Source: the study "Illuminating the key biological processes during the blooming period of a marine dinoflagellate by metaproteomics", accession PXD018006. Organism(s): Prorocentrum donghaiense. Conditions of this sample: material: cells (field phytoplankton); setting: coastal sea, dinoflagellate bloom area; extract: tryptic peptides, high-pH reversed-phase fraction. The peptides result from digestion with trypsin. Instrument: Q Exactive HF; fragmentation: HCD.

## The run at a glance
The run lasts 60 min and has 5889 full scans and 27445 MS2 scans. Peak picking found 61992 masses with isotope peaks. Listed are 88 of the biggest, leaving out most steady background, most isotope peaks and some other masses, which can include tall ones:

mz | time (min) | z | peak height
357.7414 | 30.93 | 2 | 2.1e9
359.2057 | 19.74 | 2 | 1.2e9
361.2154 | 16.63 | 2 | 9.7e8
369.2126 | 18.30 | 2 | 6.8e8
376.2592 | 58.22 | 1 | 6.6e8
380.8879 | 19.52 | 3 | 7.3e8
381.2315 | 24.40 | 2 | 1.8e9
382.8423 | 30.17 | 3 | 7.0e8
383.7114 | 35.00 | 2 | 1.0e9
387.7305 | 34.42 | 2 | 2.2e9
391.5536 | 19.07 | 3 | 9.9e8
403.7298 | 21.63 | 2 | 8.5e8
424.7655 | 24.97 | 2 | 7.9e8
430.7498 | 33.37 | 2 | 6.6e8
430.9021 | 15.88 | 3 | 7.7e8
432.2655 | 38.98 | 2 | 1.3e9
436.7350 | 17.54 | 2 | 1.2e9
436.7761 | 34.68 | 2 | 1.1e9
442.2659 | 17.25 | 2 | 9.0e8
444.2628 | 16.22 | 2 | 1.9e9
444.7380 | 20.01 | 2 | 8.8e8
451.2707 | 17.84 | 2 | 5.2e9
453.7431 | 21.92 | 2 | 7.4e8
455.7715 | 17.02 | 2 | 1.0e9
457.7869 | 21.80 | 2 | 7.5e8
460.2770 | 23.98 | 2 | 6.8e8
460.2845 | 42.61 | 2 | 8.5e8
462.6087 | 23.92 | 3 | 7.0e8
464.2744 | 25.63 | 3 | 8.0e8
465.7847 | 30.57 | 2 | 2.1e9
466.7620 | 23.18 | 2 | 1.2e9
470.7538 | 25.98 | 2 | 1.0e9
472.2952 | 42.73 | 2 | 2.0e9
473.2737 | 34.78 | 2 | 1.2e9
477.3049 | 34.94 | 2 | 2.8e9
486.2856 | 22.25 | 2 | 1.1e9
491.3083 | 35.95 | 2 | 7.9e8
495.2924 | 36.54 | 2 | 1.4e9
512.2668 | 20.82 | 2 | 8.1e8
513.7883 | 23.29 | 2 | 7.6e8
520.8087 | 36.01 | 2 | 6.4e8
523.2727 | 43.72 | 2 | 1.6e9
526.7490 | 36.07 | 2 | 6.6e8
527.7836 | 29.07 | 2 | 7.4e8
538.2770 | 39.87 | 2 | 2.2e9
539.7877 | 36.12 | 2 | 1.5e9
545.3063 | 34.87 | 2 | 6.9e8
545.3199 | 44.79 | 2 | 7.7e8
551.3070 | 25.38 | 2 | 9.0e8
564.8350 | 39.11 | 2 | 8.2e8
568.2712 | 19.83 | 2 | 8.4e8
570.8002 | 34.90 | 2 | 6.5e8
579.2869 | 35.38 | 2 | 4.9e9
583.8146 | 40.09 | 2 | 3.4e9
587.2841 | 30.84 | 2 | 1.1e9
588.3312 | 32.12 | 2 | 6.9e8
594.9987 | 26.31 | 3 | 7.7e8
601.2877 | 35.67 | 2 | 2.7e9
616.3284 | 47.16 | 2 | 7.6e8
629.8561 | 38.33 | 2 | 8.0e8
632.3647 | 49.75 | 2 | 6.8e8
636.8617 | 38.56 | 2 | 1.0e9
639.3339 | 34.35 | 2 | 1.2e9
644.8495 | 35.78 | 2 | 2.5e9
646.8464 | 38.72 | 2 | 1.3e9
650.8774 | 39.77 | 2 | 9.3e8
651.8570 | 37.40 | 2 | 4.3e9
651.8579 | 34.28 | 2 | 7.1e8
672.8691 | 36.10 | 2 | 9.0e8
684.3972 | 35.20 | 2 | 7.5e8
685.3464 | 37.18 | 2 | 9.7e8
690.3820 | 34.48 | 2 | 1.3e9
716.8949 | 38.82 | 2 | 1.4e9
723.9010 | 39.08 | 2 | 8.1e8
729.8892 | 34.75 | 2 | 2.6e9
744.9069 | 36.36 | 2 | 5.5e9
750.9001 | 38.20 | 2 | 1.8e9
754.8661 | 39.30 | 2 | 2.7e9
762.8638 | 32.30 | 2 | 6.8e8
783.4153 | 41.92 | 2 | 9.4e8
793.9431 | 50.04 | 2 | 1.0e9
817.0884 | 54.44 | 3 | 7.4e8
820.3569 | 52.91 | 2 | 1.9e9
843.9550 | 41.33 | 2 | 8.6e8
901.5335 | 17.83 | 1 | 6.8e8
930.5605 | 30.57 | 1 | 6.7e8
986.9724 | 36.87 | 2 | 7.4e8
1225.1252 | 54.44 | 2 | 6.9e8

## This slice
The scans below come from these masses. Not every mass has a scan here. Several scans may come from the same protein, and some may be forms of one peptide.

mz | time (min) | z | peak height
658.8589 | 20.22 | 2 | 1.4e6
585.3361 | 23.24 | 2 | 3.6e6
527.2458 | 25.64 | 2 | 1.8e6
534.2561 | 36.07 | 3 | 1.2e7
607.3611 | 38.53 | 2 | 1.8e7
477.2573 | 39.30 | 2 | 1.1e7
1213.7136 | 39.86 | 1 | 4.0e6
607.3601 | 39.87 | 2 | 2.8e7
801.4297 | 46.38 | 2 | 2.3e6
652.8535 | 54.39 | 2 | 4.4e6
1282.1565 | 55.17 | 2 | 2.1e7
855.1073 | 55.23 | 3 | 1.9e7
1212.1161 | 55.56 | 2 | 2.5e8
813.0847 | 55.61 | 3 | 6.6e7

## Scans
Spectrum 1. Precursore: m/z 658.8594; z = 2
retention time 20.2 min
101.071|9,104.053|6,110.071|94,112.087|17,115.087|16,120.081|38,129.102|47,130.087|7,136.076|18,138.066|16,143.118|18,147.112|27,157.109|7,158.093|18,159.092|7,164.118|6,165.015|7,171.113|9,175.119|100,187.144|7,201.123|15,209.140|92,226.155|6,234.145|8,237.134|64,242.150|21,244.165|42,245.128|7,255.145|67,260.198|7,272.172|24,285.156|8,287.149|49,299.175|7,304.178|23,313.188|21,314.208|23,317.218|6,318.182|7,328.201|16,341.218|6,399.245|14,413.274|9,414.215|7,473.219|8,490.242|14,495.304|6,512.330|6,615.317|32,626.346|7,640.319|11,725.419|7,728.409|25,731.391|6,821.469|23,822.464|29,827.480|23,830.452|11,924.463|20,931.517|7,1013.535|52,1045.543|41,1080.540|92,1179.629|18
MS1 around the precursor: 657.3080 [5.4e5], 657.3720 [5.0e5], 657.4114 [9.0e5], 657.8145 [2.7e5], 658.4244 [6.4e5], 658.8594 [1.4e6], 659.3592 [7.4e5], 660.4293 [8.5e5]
Matched peaks: 112.087 -> Imm-R-NH3 | 120.081 -> Imm-F | 157.109 -> y1-H2O | 158.093 -> y1-NH3 | 175.119 -> y1 | 242.150 -> internal-IGA | 255.145 -> y2-NH3 | 272.172 -> y2 | 287.149 -> b2-NH3 | 304.178 -> b2 | 341.218 -> internal-VIGA | 473.219 -> b4-NH3 | 490.242 -> b4 | 615.317 -> y6 | 728.409 -> y7 | 827.480 -> y8 | 830.452 -> b8 | 931.517 -> b9 | 1013.535 -> y10 | 1045.543 -> b10
Top candidate: FRGEVIGATNPR (confidence 99%)

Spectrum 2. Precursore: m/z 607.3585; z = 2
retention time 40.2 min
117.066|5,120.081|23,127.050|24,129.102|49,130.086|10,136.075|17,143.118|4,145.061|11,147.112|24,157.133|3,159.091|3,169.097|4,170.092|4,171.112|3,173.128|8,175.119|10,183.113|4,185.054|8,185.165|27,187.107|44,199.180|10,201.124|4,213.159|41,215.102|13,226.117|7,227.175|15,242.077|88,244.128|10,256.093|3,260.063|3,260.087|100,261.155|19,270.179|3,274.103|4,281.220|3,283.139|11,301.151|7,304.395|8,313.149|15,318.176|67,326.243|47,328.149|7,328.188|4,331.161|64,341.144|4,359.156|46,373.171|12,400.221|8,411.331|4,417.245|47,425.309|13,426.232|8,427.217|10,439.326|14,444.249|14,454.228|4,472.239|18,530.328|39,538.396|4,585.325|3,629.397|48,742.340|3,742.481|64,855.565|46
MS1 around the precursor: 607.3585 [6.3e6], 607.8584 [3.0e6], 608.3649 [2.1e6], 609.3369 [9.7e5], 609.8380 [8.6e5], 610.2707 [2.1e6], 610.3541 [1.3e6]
Matched peaks: 129.102 -> y1-H2O | 130.086 -> y1-NH3 | 147.112 -> y1 | 244.128 -> y2-NH3 | 256.093 -> b3-H2O | 261.155 -> y2 | 270.179 -> internal-LVG | 274.103 -> b3 | 301.151 -> y3-NH3 | 318.176 -> y3 | 326.243 -> internal-IVL | 373.171 -> b4 | 400.221 -> y4-NH3 | 417.245 -> y4 | 425.309 -> internal-VIVL | 454.228 -> b5-H2O | 472.239 -> b5 | 530.328 -> y5 | 585.325 -> b6 | 629.397 -> y6 | 742.481 -> y7
Top candidate: GTDVVIVLVGNK (confidence 99%)

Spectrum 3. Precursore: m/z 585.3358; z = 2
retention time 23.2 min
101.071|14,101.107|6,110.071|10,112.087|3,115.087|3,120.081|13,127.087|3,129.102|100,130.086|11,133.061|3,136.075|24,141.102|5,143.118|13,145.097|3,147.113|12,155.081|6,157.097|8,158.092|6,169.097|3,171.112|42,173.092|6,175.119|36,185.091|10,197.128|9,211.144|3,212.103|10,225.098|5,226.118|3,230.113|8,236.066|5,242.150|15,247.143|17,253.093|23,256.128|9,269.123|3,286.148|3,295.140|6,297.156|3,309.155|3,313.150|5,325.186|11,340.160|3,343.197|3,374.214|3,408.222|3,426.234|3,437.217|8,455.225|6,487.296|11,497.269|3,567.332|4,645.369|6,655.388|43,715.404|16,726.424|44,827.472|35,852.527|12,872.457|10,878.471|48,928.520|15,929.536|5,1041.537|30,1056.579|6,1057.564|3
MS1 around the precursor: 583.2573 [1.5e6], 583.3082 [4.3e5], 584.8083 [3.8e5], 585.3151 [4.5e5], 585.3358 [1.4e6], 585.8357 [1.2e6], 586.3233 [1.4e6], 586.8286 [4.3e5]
Matched peaks: 112.087 -> Imm-R-NH3 | 143.118 -> a2 | 158.092 -> y1-NH3 | 171.112 -> b2 | 175.119 -> y1 | 212.103 -> internal-GAT-H2O | 230.113 -> internal-GAT | 242.150 -> b3 | 297.156 -> internal-PAAG | 325.186 -> b4-H2O | 343.197 -> b4 | 426.234 -> b5-H2O | 487.296 -> y5 | 497.269 -> b6-H2O | 655.388 -> y7 | 726.424 -> y8 | 827.472 -> y9 | 928.520 -> y10 | 1056.579 -> y12
Top candidate: LGATTAAPAAGLR (confidence 99%)

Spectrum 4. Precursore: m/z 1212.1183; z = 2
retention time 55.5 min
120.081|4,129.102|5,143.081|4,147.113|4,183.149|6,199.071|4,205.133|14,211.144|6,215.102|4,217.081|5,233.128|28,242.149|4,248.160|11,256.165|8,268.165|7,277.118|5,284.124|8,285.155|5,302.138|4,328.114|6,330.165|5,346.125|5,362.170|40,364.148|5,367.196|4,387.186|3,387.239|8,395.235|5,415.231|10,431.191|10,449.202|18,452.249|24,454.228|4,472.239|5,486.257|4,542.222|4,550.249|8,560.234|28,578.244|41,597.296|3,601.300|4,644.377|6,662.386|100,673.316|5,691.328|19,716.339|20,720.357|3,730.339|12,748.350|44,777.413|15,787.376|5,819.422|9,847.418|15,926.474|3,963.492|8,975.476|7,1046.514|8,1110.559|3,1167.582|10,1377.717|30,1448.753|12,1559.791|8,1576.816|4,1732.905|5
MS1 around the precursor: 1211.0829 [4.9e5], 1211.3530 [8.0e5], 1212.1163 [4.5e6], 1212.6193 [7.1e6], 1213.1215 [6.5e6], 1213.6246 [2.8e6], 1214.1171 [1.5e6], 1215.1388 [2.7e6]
Matched peaks: 120.081 -> Imm-F | 129.102 -> y1-H2O | 147.113 -> y1 | 183.149 -> internal-PL-CO | 199.071 -> internal-SE-H2O | 211.144 -> internal-PL | 217.081 -> internal-SE | 248.160 -> y2 | 268.165 -> internal-PLG | 285.155 -> internal-GVQ | 330.165 -> internal-SEL | 362.170 -> b3 | 387.186 -> internal-SELG | 415.231 -> internal-PLGF | 431.191 -> b4-H2O | 449.202 -> b4 | 452.249 -> y4 | 550.249 -> a5 | 560.234 -> b5-H2O | 578.244 -> b5 | 644.377 -> y6-H2O | 662.386 -> y6 | 673.316 -> b6-H2O | 691.328 -> b6 | 716.339 -> internal-PLGFWD | 720.357 -> a7 | 730.339 -> b7-H2O | 748.350 -> b7 | 777.413 -> y7 | 819.422 -> a8 | 847.418 -> b8 | 963.492 -> y8 | 975.476 -> b9 | 1046.514 -> b10 | 1110.559 -> y9 | 1167.582 -> y10 | 1377.717 -> y12 | 1448.753 -> y13 | 1559.791 -> y14-NH3 | 1576.816 -> y14 | 1732.905 -> y16
Top candidate: AFE[+14.0157]SELGVQAPLGFWDPIGFTK (confidence 30%)

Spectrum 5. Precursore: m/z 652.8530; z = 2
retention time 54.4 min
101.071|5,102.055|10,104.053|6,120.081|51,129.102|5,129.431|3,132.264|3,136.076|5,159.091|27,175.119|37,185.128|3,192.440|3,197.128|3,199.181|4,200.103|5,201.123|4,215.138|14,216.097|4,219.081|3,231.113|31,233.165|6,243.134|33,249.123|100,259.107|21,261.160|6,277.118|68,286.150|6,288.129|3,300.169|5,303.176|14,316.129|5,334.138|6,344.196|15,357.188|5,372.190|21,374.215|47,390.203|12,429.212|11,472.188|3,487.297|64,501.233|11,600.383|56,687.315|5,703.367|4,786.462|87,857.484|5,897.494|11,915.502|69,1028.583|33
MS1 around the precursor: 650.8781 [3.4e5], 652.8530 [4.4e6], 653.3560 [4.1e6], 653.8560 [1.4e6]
Matched peaks: 101.071 -> Imm-Q | 102.055 -> a1 | 120.081 -> Imm-F | 159.091 -> Imm-W | 175.119 -> y1 | 185.128 -> internal-LA | 200.103 -> internal-AQ | 215.138 -> internal-IE-CO | 233.165 -> internal-FI-CO | 243.134 -> internal-IE | 249.123 -> a2 | 259.107 -> b2-H2O | 261.160 -> internal-FI | 277.118 -> b2 | 286.150 -> y2-NH3 | 300.169 -> internal-WL | 303.176 -> y2 | 316.129 -> internal-EW | 357.188 -> y3-NH3 | 372.190 -> b3-H2O | 374.215 -> y3 | 390.203 -> b3 | 429.212 -> internal-IEW | 487.297 -> y4 | 501.233 -> b4-H2O | 600.383 -> y5 | 687.315 -> b5-H2O | 786.462 -> y6 | 897.494 -> y7-H2O | 915.502 -> y7 | 1028.583 -> y8
Top candidate: EFIEWLLAQR (confidence 99%)

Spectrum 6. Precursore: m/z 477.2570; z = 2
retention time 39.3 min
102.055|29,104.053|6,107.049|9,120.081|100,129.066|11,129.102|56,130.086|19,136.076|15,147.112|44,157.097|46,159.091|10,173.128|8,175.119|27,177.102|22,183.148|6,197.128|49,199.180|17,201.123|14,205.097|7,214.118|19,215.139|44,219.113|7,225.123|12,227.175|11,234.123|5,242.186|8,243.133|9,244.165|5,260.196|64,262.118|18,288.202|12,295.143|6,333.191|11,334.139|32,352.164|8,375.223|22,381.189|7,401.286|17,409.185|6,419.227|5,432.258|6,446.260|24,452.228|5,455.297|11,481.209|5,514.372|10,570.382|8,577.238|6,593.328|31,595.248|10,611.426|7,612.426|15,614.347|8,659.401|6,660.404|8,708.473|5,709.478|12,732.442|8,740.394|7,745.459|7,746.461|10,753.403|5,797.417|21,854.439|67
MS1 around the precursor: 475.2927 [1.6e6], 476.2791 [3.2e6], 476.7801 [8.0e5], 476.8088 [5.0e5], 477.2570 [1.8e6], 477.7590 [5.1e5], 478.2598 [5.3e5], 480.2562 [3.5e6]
Matched peaks: 120.081 -> Imm-F | 129.102 -> a2 | 130.086 -> y1-NH3 | 147.112 -> y1 | 157.097 -> b2 | 177.102 -> internal-GF-CO | 205.097 -> internal-GF | 214.118 -> b3 | 219.113 -> internal-FA | 242.186 -> y2-H2O | 260.196 -> y2 | 262.118 -> internal-GGF | 295.143 -> internal-FF | 334.139 -> internal-FAD | 352.164 -> internal-GFF | 375.223 -> y3 | 409.185 -> internal-GGFF | 446.260 -> y4 | 481.209 -> internal-FFAD | 593.328 -> y5 | 740.394 -> y6 | 797.417 -> y7 | 854.439 -> y8
Top candidate: VGGFFADLK (confidence 99%)

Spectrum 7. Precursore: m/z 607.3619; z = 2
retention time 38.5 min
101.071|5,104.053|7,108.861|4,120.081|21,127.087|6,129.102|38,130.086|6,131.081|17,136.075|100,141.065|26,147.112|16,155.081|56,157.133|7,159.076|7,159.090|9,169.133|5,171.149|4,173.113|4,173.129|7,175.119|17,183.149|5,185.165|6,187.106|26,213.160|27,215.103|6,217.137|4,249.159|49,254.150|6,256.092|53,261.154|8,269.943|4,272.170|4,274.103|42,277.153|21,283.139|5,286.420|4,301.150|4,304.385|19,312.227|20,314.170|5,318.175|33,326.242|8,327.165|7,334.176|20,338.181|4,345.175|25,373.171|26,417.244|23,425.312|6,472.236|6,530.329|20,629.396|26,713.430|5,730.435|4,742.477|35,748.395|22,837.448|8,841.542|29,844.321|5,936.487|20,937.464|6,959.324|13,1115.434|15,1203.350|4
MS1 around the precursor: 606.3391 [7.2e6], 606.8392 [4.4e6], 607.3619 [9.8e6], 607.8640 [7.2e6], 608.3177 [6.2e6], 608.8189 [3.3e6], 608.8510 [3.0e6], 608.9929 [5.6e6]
The same precursor as scan 2, but 2 min earlier. Shared peaks include scan 2's b5, y1, y2, y3, y4, y5, y6 and y7.
Matched peaks: 129.102 -> y1-H2O | 130.086 -> y1-NH3 | 131.081 -> a2 | 141.065 -> b2-H2O | 147.112 -> y1 | 159.076 -> b2 | 256.092 -> b3-H2O | 261.154 -> y2 | 274.103 -> b3 | 301.150 -> y3-NH3 | 312.227 -> internal-VVI | 314.170 -> internal-DVV | 318.175 -> y3 | 326.242 -> internal-IVL | 345.175 -> a4 | 373.171 -> b4 | 417.244 -> y4 | 425.312 -> internal-VIVL | 472.236 -> b5 | 530.329 -> y5 | 629.396 -> y6 | 742.477 -> y7 | 841.542 -> y8
Top candidate: GTDVVIVLVGNK (confidence 99%)

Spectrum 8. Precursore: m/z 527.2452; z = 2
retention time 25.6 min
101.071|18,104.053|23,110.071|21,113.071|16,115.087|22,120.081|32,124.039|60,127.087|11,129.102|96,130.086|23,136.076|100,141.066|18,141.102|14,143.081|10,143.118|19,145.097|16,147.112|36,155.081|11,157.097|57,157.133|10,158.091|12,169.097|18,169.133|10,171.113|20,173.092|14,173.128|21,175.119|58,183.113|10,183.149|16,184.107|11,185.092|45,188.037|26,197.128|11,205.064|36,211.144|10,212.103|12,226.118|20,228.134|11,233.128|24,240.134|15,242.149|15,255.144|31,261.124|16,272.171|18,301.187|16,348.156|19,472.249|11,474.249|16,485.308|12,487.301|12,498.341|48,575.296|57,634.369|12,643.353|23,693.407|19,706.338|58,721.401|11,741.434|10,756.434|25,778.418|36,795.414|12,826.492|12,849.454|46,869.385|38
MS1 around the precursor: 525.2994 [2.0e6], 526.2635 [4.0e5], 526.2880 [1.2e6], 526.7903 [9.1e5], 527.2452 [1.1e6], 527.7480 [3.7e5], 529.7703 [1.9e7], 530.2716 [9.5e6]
Matched peaks: 104.053 -> Imm-M | 136.076 -> Imm-Y | 157.097 -> a2 | 158.091 -> y1-NH3 | 175.119 -> y1 | 185.092 -> b2 | 255.144 -> y2-NH3 | 272.171 -> y2 | 348.156 -> b3 | 474.249 -> y4 | 575.296 -> y5 | 706.338 -> y6
Top candidate: SPYMTMAPR (confidence 99%)

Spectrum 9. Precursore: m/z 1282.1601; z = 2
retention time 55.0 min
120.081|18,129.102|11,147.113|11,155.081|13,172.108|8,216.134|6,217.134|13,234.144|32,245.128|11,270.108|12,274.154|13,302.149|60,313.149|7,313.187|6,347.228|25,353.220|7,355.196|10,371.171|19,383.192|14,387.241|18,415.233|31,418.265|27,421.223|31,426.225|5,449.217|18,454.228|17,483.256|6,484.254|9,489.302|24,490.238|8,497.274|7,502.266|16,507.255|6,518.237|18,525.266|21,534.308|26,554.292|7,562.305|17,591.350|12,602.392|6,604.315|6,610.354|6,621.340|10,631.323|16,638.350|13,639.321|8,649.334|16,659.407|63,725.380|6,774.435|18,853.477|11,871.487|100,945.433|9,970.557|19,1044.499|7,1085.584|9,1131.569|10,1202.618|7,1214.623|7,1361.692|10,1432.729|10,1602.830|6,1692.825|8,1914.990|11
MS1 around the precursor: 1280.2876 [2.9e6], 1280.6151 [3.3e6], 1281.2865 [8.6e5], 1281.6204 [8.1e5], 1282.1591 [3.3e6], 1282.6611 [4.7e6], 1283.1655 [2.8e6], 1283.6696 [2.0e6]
Matched peaks: 120.081 -> Imm-F | 129.102 -> y1-H2O | 147.113 -> y1 | 155.081 -> internal-PG | 216.134 -> y2-H2O | 217.134 -> a2 | 234.144 -> y2 | 245.128 -> b2 | 270.108 -> internal-PN[+0.9840]G | 274.154 -> a3 | 302.149 -> b3 | 313.187 -> internal-PSK | 347.228 -> y3 | 383.192 -> internal-PN[+0.9840]GL | 418.265 -> y4 | 454.228 -> internal-PN[+0.9840]GLA | 489.302 -> y5 | 525.266 -> internal-PN[+0.9840]GLAA | 602.392 -> y6 | 659.407 -> y7 | 774.435 -> y8 | 853.477 -> y9-H2O | 871.487 -> y9 | 970.557 -> y10 | 1085.584 -> y11 | 1202.618 -> b12 | 1214.623 -> y12 | 1361.692 -> y13 | 1432.729 -> y14 | 1602.830 -> y16 | 1692.825 -> b16
Top candidate: FPGM[+15.9949]LSPSKGIAFEDVPN[+0.9840]GLAALSK (confidence 85%); FPGMLSP[+15.9949]SKGIAFEDVPN[+0.9840]GLAALSK (confidence 5%)

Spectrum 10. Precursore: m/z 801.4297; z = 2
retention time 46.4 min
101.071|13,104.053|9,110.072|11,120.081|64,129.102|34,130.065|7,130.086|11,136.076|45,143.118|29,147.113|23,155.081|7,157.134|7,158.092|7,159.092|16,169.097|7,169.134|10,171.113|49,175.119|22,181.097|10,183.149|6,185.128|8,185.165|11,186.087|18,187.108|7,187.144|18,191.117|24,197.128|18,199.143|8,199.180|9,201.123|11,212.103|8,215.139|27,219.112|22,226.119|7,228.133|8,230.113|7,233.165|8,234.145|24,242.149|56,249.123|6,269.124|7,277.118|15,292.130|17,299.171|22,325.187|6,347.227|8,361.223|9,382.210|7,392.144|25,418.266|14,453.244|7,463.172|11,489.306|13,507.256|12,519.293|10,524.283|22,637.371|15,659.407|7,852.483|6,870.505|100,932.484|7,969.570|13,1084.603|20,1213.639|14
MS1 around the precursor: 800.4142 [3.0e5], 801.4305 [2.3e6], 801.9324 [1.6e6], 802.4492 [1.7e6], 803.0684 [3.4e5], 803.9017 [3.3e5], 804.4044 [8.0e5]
Against scan 9, the neutral mass is about 961.46 Da lighter. Shared peaks include that scan's y1, y2, y3, y4, y5 and y7.
Matched peaks: 120.081 -> Imm-F | 129.102 -> y1-H2O | 130.086 -> y1-NH3 | 143.118 -> a2 | 147.113 -> y1 | 157.134 -> internal-IA-CO | 169.134 -> internal-VP-CO | 171.113 -> b2 | 185.128 -> internal-IA | 191.117 -> internal-AF-CO | 197.128 -> internal-VP | 201.123 -> internal-LS | 212.103 -> internal-PN | 219.112 -> internal-AF | 234.145 -> y2 | 242.149 -> b3 | 249.123 -> internal-FE-CO | 269.124 -> internal-PNG | 277.118 -> internal-FE | 347.227 -> y3 | 382.210 -> internal-PNGL | 392.144 -> internal-FED | 418.266 -> y4 | 453.244 -> internal-PNGLA | 489.306 -> y5 | 524.283 -> internal-PNGLAA | 659.407 -> y7 | 870.505 -> y9 | 969.570 -> y10 | 1084.603 -> y11 | 1213.639 -> y12
Top candidate: GIAFEDVPNGLAALSK (confidence 99%)

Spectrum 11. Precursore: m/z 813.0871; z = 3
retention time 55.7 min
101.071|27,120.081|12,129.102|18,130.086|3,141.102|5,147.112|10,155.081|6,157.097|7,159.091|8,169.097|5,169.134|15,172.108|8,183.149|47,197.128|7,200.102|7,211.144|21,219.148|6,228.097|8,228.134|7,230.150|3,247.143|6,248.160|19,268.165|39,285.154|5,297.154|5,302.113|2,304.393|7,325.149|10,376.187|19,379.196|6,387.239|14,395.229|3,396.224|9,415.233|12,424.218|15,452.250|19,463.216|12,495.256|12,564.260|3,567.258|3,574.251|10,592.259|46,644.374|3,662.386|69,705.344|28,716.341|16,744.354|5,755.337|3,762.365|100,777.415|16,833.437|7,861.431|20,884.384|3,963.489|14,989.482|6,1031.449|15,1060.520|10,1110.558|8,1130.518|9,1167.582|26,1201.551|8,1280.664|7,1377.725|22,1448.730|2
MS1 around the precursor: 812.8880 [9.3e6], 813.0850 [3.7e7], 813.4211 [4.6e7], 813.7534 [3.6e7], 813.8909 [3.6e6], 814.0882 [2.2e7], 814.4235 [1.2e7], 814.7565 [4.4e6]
Matched peaks: nothing assigned
Top candidate: no confident match

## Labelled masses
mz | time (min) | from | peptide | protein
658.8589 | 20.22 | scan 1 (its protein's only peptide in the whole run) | FRGEVIGATNPR | Nucleoside-diphosphate kinase (A0ABN9XMH6) (rests on one peptide)
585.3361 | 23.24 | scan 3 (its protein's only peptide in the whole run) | LGATTAAPAAGLR | RNA helicase (A0ABN9RM81) (rests on one peptide)
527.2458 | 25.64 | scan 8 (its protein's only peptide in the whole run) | SPYMTMAPR | N6-L-threonylcarbamoyladenine synthase (A0ABN9UZI3) (rests on one peptide)
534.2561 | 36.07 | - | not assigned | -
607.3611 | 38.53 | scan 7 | GTDVVIVLVGNK | Uncharacterized protein (A0ABN9TH65)
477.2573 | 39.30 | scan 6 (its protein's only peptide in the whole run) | VGGFFADLK | Uncharacterized protein (A0ABN9XEW0) (rests on one peptide)
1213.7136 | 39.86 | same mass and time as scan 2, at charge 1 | GTDVVIVLVGNK | Uncharacterized protein (A0ABN9TH65)
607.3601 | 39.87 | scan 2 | GTDVVIVLVGNK | Uncharacterized protein (A0ABN9TH65)
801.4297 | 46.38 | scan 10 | GIAFEDVPNGLAALSK | Uncharacterized protein (A0ABN9XVI2)
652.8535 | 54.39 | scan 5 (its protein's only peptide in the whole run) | EFIEWLLAQR | K Homology domain-containing protein (A0ABN9YCT2) (rests on one peptide)
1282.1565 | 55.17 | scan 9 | FPGM[+15.9949]LSPSKGIAFEDVPN[+0.9840]GLAALSK (site uncertain) | Uncharacterized protein (A0ABN9XVI2)
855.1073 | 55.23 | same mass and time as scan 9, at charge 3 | FPGM[+15.9949]LSPSKGIAFEDVPN[+0.9840]GLAALSK (site uncertain) | Uncharacterized protein (A0ABN9XVI2)
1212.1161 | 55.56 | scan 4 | AFE[+14.0157]SELGVQAPLGFWDPIGFTK (only a guess) | Uncharacterized protein (A0ABN9XVI2), if the peptide is right
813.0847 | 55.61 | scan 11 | not assigned | -

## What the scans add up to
- Scans 9 and 10: 2 peptides of Uncharacterized protein (PCOR1329_LOCUS79069, A0ABN9XVI2, Prorocentrum cordatum). These scans cover residues 16-40 of its 1252 residues. Scan 4 may belong here too.